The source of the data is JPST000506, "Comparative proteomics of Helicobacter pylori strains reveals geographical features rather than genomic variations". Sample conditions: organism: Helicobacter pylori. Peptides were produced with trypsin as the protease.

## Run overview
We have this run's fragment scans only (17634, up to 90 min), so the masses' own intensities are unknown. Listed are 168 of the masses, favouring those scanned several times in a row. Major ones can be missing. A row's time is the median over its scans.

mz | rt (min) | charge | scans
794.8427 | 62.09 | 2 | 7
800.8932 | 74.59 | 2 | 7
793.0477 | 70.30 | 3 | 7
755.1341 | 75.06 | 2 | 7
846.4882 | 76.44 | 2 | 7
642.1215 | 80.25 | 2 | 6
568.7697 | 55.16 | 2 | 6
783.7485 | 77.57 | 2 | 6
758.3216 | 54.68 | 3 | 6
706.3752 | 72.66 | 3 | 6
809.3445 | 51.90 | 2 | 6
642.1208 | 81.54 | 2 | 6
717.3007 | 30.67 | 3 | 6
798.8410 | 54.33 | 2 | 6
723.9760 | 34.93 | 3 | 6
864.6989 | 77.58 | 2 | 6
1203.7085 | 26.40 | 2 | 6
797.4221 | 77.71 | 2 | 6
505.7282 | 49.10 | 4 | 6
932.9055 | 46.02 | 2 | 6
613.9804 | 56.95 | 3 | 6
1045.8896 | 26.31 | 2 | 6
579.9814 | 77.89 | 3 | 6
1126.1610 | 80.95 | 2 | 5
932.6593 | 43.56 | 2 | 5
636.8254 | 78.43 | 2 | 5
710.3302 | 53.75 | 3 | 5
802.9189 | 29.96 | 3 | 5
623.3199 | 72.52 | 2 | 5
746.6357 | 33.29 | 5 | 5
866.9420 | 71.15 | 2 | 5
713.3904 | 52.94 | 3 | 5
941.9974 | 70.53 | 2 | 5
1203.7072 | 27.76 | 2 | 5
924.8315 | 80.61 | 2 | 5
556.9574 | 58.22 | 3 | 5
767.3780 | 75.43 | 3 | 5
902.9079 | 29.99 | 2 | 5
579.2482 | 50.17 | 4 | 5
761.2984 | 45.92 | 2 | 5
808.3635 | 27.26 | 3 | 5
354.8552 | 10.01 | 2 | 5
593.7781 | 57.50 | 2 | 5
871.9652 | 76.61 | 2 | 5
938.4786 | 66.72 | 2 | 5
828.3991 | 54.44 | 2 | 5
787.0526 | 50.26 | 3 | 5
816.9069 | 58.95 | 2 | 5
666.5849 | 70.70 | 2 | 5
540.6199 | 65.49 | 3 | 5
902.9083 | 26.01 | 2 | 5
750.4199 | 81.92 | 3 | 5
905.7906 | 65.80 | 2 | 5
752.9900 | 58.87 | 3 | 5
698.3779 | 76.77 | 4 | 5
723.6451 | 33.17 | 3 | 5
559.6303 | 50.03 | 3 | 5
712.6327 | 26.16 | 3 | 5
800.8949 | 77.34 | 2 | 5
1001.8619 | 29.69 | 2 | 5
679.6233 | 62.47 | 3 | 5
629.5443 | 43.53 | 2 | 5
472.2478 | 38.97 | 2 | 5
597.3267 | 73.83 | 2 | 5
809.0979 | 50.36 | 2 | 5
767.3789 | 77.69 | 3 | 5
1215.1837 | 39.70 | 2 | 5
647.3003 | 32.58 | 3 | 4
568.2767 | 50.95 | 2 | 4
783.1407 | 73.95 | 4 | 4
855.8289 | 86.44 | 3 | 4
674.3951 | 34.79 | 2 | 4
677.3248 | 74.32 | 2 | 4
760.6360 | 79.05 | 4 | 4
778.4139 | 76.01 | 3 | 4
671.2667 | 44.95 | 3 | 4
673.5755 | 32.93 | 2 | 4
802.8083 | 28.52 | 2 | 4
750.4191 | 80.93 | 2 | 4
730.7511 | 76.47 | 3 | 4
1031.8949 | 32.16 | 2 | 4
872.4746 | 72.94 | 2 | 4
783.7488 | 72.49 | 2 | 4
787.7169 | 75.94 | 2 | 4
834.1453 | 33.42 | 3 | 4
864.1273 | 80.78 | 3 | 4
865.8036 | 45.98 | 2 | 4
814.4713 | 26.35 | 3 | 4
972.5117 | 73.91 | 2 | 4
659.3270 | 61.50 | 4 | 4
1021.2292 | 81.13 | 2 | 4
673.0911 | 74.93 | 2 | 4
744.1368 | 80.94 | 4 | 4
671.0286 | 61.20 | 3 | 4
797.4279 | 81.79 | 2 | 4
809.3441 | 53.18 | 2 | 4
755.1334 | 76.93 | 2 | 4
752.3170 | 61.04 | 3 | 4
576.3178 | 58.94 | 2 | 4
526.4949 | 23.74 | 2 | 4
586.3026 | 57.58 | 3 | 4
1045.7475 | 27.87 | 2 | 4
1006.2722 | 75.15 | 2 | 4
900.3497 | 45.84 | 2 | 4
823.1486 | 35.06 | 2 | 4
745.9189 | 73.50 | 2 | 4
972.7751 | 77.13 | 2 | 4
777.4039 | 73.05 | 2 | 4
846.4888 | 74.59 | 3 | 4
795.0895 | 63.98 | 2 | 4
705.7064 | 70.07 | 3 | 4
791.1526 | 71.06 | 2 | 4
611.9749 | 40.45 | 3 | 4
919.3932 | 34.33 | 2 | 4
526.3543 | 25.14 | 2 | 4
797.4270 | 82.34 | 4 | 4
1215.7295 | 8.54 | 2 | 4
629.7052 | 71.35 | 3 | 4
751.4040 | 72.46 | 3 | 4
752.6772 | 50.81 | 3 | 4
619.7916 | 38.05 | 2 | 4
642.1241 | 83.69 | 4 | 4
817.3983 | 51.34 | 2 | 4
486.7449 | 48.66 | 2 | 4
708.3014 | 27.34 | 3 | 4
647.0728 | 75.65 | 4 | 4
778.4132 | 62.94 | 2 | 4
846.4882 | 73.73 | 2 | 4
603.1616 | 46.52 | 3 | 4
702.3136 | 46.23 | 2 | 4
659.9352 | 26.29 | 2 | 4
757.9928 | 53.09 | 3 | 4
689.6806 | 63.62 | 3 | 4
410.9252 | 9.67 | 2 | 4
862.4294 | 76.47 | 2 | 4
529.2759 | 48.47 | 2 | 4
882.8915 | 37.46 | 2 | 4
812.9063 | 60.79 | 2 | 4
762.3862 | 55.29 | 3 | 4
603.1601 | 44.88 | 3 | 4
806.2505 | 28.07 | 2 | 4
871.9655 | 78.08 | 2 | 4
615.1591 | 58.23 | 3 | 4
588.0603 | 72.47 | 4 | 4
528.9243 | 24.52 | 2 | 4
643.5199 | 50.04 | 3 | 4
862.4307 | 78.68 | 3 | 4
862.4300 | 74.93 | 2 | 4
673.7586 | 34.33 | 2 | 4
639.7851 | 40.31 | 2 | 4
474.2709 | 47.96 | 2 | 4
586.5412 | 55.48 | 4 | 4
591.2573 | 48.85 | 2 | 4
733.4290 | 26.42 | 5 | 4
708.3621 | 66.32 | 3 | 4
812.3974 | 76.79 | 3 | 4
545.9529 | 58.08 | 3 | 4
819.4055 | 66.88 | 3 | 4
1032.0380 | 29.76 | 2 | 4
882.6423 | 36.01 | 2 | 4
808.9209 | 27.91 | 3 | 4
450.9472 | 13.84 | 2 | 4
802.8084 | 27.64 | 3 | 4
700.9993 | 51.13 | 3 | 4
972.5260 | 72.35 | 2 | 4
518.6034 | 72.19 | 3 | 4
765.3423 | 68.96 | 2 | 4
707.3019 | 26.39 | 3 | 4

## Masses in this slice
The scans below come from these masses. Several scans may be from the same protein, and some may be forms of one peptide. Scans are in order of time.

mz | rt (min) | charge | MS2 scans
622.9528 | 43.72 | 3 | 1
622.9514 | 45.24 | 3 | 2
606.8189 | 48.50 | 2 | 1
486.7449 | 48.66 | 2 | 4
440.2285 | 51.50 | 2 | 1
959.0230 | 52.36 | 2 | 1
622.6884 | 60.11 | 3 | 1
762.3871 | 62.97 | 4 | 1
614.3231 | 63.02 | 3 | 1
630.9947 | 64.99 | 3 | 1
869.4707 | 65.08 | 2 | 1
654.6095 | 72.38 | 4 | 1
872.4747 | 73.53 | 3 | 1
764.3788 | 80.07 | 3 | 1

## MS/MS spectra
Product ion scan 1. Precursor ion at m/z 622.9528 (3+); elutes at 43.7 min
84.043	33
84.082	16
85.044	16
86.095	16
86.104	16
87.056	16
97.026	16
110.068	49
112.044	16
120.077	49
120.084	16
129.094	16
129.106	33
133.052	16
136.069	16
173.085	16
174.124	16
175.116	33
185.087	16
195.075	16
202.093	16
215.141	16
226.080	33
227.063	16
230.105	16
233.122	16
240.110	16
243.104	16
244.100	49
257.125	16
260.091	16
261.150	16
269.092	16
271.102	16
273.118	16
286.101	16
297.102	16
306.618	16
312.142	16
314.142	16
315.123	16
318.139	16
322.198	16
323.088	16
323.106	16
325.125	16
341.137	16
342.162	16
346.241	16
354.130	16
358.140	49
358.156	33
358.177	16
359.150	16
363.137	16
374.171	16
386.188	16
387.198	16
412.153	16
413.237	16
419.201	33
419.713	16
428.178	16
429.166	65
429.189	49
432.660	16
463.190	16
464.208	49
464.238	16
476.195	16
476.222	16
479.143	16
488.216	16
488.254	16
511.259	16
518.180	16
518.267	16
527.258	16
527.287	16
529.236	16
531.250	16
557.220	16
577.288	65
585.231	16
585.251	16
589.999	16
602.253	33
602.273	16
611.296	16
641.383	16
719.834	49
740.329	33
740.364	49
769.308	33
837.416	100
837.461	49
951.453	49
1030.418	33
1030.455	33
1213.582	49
Likeliest peptide: VSNPNDPLNSQDYFEK
Assignment confidence: speculative
Source protein: Polyphosphate kinase (ppk, A0A7K1NYU7), if the peptide is right
Interpreted peaks:
* 84.082 = immonium K-NH3
* 86.095 = immonium L/I
* 87.056 = immonium N
* 837.416 = b8
* 951.453 = b9
* 1030.455 = y8

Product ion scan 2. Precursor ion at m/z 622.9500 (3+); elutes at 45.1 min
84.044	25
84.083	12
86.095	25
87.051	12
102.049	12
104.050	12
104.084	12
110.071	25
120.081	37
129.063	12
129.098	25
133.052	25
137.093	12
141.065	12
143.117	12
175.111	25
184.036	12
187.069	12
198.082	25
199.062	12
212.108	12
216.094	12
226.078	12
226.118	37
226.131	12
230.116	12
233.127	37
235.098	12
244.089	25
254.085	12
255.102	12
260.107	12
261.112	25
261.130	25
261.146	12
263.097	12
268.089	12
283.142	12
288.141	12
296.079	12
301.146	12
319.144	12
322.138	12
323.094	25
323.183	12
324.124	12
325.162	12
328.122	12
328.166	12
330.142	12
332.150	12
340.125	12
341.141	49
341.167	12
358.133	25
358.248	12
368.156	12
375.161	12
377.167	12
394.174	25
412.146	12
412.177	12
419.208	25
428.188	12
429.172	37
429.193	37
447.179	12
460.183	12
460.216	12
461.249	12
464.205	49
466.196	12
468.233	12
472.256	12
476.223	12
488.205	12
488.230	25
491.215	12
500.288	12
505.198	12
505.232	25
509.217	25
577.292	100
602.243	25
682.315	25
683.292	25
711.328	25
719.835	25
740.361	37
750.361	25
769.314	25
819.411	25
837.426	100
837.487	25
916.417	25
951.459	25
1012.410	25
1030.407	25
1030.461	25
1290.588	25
Likeliest peptide: VSNPNDPLNSQDYFEK
Assignment confidence: tentative
Source protein: Polyphosphate kinase (ppk, A0A7K1NYU7), if the peptide is right
Interpreted peaks:
* 84.044 = immonium E-H2O
* 84.083 = immonium K-NH3
* 86.095 = immonium L/I
* 120.081 = immonium F
* 283.142 = b3-H2O
* 301.146 = b3
* 683.292 = y5-H2O
* 819.411 = b8-H2O
* 837.426 = b8
* 916.417 = y7
* 951.459 = b9
* 1030.461 = y8

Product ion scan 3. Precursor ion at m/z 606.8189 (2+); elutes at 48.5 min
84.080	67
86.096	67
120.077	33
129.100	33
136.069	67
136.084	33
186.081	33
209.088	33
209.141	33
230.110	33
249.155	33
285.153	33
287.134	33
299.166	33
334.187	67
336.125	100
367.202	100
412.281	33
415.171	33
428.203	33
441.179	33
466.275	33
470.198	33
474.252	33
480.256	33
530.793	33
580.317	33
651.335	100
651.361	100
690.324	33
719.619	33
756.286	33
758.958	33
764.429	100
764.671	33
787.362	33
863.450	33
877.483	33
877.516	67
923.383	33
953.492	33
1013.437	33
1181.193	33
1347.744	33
Likeliest peptide: DGYLIANVYGK
Assignment confidence: firm
Source protein: Large ribosomal subunit protein bL25 (rplY, A0A1V3B3I8)
Interpreted peaks:
* 86.096 = immonium L/I
* 336.125 = b3
* 367.202 = y3
* 466.275 = y4
* 580.317 = y5
* 651.335 = y6
* 764.429 = y7
* 877.516 = y8

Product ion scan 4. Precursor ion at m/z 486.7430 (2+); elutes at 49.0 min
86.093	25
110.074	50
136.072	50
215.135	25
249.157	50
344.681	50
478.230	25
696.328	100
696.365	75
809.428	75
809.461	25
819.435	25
Likeliest peptide: YLNSSNFK
Assignment confidence: good
Source protein: Uncharacterized protein (EGW01_07410, A0A3N5CIB8)
Interpreted peaks:
* 249.157 = a2
* 478.230 = b4
* 696.328 = y6
* 809.428 = y7

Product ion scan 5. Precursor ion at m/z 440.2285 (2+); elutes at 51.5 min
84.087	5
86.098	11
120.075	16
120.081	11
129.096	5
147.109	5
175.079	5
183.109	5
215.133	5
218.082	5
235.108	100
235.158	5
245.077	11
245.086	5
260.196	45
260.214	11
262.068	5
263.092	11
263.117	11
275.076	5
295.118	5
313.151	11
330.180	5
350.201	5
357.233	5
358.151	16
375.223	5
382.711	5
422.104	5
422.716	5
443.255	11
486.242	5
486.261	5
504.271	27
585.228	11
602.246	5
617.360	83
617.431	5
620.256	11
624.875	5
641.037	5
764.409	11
Likeliest peptide: DFLEDLK
Assignment confidence: firm
Source protein: Bifunctional DNA-directed RNA polymerase subunit beta-beta' (rpoBC, O25806)
Interpreted peaks:
* 86.098 = immonium L/I
* 120.081 = immonium F
* 235.108 = a2
* 245.077 = int. ED
* 260.196 = y2
* 375.223 = y3
* 382.711 = y6++
* 486.261 = y4-H2O
* 504.271 = y4
* 602.246 = b5-H2O
* 617.360 = y5
* 620.256 = b5
* 764.409 = y6

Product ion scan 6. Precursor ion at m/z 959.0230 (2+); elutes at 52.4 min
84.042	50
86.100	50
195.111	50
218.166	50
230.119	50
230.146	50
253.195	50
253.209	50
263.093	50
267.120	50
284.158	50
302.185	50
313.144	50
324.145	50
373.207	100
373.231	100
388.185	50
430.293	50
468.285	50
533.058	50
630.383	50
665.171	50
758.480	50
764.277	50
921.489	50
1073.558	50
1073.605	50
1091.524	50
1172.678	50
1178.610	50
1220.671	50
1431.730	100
Likeliest peptide: TSIAISDGVSVEQAEVLAK
Assignment confidence: tentative
Source protein: a variant or close relative of Bifunctional DNA-directed RNA polymerase subunit beta-beta' (rpoBC, O25806), if the peptide is right
Interpreted peaks:
* 284.158 = b3-H2O
* 373.207 = b4
* 468.285 = b5-H2O
* 630.383 = y6
* 1073.605 = y10
* 1431.730 = y14

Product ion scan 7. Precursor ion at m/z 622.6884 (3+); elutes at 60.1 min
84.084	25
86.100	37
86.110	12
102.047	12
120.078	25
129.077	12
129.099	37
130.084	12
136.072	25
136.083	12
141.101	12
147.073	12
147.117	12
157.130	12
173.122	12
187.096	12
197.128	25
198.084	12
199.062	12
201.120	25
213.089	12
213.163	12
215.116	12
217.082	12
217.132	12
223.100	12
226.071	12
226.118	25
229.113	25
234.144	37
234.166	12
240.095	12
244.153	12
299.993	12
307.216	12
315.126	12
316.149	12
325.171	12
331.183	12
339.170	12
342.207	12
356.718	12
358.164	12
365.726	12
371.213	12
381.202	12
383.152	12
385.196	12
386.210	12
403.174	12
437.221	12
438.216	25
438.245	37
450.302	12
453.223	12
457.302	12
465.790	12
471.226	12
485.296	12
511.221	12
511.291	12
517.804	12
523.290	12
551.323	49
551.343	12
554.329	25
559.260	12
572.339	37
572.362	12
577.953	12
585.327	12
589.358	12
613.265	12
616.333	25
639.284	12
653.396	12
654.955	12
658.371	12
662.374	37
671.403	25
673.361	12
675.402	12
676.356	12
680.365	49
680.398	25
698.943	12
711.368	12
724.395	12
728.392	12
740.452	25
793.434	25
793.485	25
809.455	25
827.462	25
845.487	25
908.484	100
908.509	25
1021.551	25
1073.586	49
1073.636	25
Likeliest peptide: KGVSLSVSSLDLEIGFSK
Assignment confidence: good
Source protein: F0F1 ATP synthase subunit delta (HG562_05515, A0AAE7P4Z3)
Interpreted peaks:
* 120.078 = immonium F
* 130.084 = y1-NH3
* 234.144 = y2
* 316.149 = int. SLD
* 358.164 = int. DLE
* 371.213 = b8-NH3++
* 511.291 = y9++
* 551.323 = y5
* 554.329 = b6-H2O
* 572.339 = b6
* 585.327 = b12-NH3++
* 653.396 = b7-H2O
* 658.371 = b13++
* 671.403 = b7
* 680.365 = y6
* 793.434 = y7
* 827.462 = b9-H2O
* 845.487 = b9
* 908.484 = y8
* 1021.551 = y9
* 1073.586 = b11

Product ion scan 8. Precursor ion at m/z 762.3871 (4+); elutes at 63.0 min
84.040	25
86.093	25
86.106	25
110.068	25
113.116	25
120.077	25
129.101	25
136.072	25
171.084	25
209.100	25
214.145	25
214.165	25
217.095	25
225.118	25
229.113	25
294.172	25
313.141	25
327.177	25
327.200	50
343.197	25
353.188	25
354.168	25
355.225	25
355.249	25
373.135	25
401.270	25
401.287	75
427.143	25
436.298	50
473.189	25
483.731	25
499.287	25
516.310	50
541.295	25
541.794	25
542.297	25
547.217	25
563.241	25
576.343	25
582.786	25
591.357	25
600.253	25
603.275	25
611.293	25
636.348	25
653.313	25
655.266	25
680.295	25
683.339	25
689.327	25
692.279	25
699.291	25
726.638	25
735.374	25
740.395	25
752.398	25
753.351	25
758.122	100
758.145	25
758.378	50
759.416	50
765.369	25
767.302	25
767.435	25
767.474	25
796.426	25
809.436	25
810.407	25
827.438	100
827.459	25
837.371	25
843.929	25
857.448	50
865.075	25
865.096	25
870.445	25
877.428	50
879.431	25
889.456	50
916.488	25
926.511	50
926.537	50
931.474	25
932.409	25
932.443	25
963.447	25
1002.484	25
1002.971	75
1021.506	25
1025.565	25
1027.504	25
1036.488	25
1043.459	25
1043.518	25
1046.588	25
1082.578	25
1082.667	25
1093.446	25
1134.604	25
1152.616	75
Likeliest peptide: QILVHADEFVHAGEAMTDGVVSSHDILR
Assignment confidence: good
Source protein: a variant or close relative of Bifunctional DNA-directed RNA polymerase subunit beta-beta' (rpoBC, O25806)
Interpreted peaks:
* 110.068 = immonium H
* 343.197 = int. GVVS
* 401.287 = y3
* 436.298 = b4-H2O
* 499.287 = y4-NH3
* 516.310 = y4
* 541.794 = y10++
* 542.297 = y10++ M+1
* 591.357 = b5
* 636.348 = y5-NH3
* 740.395 = y6
* 758.122 = p-NH3++++
* 758.378 = p-NH3++++ M+1
* 759.416 = b7-H2O
* 765.369 = b14-NH3++
* 809.436 = y7-H2O
* 810.407 = y7-NH3
* 827.438 = y7
* 865.075 = y24+++
* 879.431 = y17++
* 889.456 = b8-NH3
* 926.511 = y8
* 1002.484 = b19-H2O++
* 1002.971 = b19-NH3++
* 1025.565 = y9
* 1082.578 = y10
* 1134.604 = b10-H2O
* 1152.616 = b10

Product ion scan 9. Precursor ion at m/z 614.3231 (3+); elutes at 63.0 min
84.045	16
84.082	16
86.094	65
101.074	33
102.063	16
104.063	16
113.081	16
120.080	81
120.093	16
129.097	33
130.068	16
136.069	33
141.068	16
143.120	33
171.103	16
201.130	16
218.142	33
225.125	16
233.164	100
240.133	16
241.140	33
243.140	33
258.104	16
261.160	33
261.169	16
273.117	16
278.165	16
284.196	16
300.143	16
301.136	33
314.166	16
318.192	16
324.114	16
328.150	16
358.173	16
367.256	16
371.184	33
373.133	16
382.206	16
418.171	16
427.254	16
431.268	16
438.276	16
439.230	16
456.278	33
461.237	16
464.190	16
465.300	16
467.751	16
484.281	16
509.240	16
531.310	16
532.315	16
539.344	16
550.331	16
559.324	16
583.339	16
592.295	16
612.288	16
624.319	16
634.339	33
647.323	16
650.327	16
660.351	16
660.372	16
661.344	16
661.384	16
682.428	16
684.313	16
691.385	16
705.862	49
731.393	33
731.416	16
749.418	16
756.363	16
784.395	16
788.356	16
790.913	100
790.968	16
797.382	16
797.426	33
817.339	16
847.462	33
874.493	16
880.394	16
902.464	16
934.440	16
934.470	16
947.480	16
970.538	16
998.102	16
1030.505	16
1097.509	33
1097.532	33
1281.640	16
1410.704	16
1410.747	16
Likeliest peptide: FLGLEAIYHYESLSAK
Assignment confidence: good
Source protein: ATP-dependent nuclease subunit B (HK440_02265, A0AAE7DTI2)
Interpreted peaks:
* 84.045 = immonium E-H2O
* 84.082 = immonium K-NH3
* 86.094 = immonium L/I
* 120.080 = immonium F
* 233.164 = a2
* 261.160 = b2
* 427.254 = int. LEAI
* 431.268 = b4
* 634.339 = y6
* 705.862 = y12++
* 790.913 = y14++
* 847.462 = y15++
* 934.470 = y8
* 1097.532 = y9
* 1281.640 = y11
* 1410.704 = y12

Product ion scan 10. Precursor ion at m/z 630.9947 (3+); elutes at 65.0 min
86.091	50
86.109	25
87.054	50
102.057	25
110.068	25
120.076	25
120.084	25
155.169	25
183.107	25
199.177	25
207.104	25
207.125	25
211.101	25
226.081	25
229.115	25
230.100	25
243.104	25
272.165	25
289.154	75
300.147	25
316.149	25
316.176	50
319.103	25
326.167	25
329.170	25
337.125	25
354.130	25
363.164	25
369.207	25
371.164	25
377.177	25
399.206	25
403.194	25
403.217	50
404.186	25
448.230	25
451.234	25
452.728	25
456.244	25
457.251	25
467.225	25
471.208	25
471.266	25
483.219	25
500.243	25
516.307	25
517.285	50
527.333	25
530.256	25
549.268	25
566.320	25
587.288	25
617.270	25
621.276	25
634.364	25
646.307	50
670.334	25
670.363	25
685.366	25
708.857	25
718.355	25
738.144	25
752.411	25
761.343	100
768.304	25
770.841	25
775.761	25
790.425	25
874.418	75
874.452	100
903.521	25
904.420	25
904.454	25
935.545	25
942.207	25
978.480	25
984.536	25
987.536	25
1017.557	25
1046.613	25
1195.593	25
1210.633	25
Likeliest peptide: FSVSLQQNLLDELDNR
Assignment confidence: good
Source protein: Putative nickel-responsive regulator (C2R92_05755, A0A2T6SRB2) (or a close relative)
Interpreted peaks:
* 87.054 = immonium N
* 403.194 = b4-H2O
* 404.186 = y3
* 500.243 = y4-NH3
* 646.307 = y5
* 670.334 = y11-H2O++
* 761.343 = y6
* 874.418 = y7
* 904.454 = b8

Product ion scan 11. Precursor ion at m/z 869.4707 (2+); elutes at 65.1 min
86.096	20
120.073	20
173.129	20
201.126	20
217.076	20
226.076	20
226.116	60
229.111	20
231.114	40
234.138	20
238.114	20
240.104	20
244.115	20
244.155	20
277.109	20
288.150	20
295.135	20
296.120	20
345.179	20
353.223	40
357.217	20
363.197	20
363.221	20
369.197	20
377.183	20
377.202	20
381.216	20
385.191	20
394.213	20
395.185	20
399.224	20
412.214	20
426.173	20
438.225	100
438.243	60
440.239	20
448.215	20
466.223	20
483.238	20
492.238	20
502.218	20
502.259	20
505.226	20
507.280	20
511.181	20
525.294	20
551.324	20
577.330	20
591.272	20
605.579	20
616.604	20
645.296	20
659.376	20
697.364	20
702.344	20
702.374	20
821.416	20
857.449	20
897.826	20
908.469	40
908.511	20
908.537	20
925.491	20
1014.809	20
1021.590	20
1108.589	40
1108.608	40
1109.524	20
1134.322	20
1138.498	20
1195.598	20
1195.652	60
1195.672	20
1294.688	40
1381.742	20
Likeliest peptide: GVSLSVSSLDLEIGFSK
Assignment confidence: firm
Source protein: F0F1 ATP synthase subunit delta (HG562_05515, A0AAE7P4Z3)
Interpreted peaks:
* 86.096 = immonium L/I
* 226.116 = b3-H2O
* 357.217 = b4
* 363.197 = y3-H2O
* 381.216 = y3
* 438.243 = y4
* 525.294 = b6-H2O
* 551.324 = y5
* 908.469 = y8
* 1108.589 = y10
* 1195.598 = y11
* 1294.688 = y12
* 1381.742 = y13

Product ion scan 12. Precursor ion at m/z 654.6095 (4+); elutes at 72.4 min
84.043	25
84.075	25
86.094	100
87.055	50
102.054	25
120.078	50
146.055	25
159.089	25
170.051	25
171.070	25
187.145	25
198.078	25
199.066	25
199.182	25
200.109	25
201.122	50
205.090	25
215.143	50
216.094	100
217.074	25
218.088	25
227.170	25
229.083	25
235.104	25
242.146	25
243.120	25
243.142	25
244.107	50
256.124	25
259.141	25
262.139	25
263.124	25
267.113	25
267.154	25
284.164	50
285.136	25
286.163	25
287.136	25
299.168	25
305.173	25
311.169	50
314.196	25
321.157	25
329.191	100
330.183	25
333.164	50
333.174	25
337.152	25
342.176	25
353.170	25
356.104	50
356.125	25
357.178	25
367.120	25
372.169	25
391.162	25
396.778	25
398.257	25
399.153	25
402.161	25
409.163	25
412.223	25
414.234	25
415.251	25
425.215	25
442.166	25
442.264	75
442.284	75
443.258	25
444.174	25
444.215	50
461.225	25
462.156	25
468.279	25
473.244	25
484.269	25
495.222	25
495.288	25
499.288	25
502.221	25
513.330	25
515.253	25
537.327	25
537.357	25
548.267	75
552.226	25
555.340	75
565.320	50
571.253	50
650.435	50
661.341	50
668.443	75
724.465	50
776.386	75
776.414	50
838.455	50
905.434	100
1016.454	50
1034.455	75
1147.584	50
Likeliest peptide: NTILILTSNVASGALLEENLSEADK
Assignment confidence: good
Source protein: Chaperone protein ClpB (HGK51_01360, A0ABD7CAX2)
Interpreted peaks:
* 84.043 = immonium E-H2O
* 86.094 = immonium L/I
* 87.055 = a1
* 102.054 = immonium E
* 199.066 = b2-NH3
* 216.094 = b2
* 242.146 = int. GAL
* 262.139 = y2
* 287.136 = int. ASGA
* 311.169 = b3-H2O
* 333.174 = y3
* 357.178 = int. ENL
* 415.251 = int. ILTS
* 442.264 = b4
* 444.215 = y4-H2O
* 537.327 = b5-H2O
* 555.340 = b5
* 650.435 = b6-H2O
* 668.443 = b6
* 776.386 = y7
* 905.434 = y8
* 1016.454 = y9-H2O
* 1034.455 = y9

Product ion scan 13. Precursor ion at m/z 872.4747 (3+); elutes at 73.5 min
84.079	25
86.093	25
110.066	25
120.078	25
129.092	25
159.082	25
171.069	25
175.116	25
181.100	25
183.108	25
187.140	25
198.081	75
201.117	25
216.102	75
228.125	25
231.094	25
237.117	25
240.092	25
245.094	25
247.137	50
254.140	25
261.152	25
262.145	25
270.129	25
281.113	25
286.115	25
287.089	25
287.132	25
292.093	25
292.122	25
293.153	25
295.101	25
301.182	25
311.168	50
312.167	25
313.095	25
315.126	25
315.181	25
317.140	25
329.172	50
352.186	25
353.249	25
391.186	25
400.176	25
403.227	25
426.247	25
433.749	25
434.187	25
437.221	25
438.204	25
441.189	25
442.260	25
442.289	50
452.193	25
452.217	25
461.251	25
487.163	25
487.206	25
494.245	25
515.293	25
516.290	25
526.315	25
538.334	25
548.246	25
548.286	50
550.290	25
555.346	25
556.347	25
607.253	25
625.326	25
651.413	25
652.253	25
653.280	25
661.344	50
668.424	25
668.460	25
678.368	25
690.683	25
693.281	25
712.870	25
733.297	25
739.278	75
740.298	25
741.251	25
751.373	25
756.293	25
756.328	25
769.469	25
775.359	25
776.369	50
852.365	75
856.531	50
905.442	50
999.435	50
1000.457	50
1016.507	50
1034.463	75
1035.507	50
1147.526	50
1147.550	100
Same neutral mass as scan 12, in a different charge state. The peaks in common include that scan's b4, b5, y2, y7 and y9.
Likeliest peptide: NTILILTSNVASGALLEENLSEADK
Assignment confidence: good
Source protein: Chaperone protein ClpB (HGK51_01360, A0ABD7CAX2)
Interpreted peaks:
* 216.102 = b2
* 262.145 = y2
* 301.182 = a3
* 311.168 = b3-H2O
* 442.260 = b4
* 538.334 = b5-NH3
* 555.346 = b5
* 651.413 = b6-NH3
* 668.424 = b6
* 769.469 = b7
* 776.369 = y7
* 856.531 = b8
* 1034.463 = y9
* 1147.550 = y10

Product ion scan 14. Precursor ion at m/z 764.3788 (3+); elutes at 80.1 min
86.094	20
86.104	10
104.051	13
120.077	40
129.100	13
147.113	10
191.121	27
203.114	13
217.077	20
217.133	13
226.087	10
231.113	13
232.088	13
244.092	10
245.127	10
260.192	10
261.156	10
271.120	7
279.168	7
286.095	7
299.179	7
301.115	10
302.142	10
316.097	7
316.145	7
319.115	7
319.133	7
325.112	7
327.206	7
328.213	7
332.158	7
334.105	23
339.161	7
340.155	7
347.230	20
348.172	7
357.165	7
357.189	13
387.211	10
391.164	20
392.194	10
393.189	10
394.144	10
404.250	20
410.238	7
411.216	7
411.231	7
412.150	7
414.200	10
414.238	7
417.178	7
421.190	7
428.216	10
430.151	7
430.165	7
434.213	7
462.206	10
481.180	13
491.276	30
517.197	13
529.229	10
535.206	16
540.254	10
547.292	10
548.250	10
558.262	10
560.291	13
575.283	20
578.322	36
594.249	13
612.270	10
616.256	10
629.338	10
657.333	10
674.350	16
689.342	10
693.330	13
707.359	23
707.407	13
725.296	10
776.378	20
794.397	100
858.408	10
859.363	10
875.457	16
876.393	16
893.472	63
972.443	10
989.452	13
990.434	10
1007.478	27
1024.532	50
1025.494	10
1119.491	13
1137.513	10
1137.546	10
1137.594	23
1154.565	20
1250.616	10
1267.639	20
Likeliest peptide: AFENLVSDMFLMVSESSGSIK
Assignment confidence: firm
Source protein: a variant or close relative of D-lactate dehydrogenase (cytochrome) (HK440_06790, A0AAE7ATE6)
Interpreted peaks:
* 86.094 = immonium L/I
* 104.051 = immonium M
* 147.113 = y1
* 191.121 = a2
* 244.092 = int. EN
* 260.192 = y2
* 316.097 = int. SDM-H2O
* 334.105 = int. SDM
* 347.230 = y3
* 391.164 = int. FEN
* 394.144 = int. DMF
* 404.250 = y4
* 414.238 = int. NLVS
* 462.206 = b4
* 491.276 = y5
* 547.292 = a5
* 558.262 = b5-NH3
* 560.291 = y11-H2O++
* 575.283 = b5
* 578.322 = y6
* 657.333 = b6-NH3
* 674.350 = b6
* 689.342 = y7-H2O
* 707.359 = y7
* 776.378 = y8-H2O
* 794.397 = y8
* 858.408 = b8-H2O
* 875.457 = y9-H2O
* 876.393 = b8
* 893.472 = y9
* 989.452 = b9-H2O
* 990.434 = b9-NH3
* 1007.478 = y10-NH3
* 1137.513 = b10-NH3
* 1137.594 = y11
* 1267.639 = y12-NH3

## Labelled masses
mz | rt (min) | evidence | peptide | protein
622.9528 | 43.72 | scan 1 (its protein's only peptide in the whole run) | VSNPNDPLNSQDYFEK (only a guess) | ppk, if the peptide is right (rests on one peptide)
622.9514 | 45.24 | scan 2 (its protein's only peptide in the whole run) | VSNPNDPLNSQDYFEK (uncertain) | ppk, if the peptide is right (rests on one peptide)
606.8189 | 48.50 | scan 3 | DGYLIANVYGK | rplY
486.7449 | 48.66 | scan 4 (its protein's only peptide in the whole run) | YLNSSNFK | Uncharacterized protein (A0A3N5CIB8) (rests on one peptide)
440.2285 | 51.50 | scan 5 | DFLEDLK | rpoBC
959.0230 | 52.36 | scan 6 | TSIAISDGVSVEQAEVLAK (uncertain) | a variant or close relative of rpoBC, if the peptide is right
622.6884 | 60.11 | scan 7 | KGVSLSVSSLDLEIGFSK | F0F1 ATP synthase subunit delta (A0AAE7P4Z3)
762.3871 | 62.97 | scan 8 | QILVHADEFVHAGEAMTDGVVSSHDILR | a variant or close relative of rpoBC
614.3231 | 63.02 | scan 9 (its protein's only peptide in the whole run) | FLGLEAIYHYESLSAK | ATP-dependent nuclease subunit B (A0AAE7DTI2) (rests on one peptide)
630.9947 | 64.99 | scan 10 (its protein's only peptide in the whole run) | FSVSLQQNLLDELDNR | Putative nickel-responsive regulator (A0A2T6SRB2) (or a close relative) (rests on one peptide)
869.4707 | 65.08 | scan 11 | GVSLSVSSLDLEIGFSK | F0F1 ATP synthase subunit delta (A0AAE7P4Z3)
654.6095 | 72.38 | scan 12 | NTILILTSNVASGALLEENLSEADK | Chaperone protein ClpB (A0ABD7CAX2)
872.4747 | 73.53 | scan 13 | NTILILTSNVASGALLEENLSEADK | Chaperone protein ClpB (A0ABD7CAX2)
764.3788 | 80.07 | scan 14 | AFENLVSDMFLMVSESSGSIK | a variant or close relative of D-lactate dehydrogenase (cytochrome) (A0AAE7ATE6)

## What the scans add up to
- Scans 5 and 8: 2 peptides of Bifunctional DNA-directed RNA polymerase subunit beta-beta' (rpoBC, O25806) or of its close relatives. Scan 6 may belong here too.
- Scans 7 and 11: 2 peptides of F0F1 ATP synthase subunit delta (HG562_05515, A0AAE7P4Z3). These scans cover residues 148-165 of its 180 residues.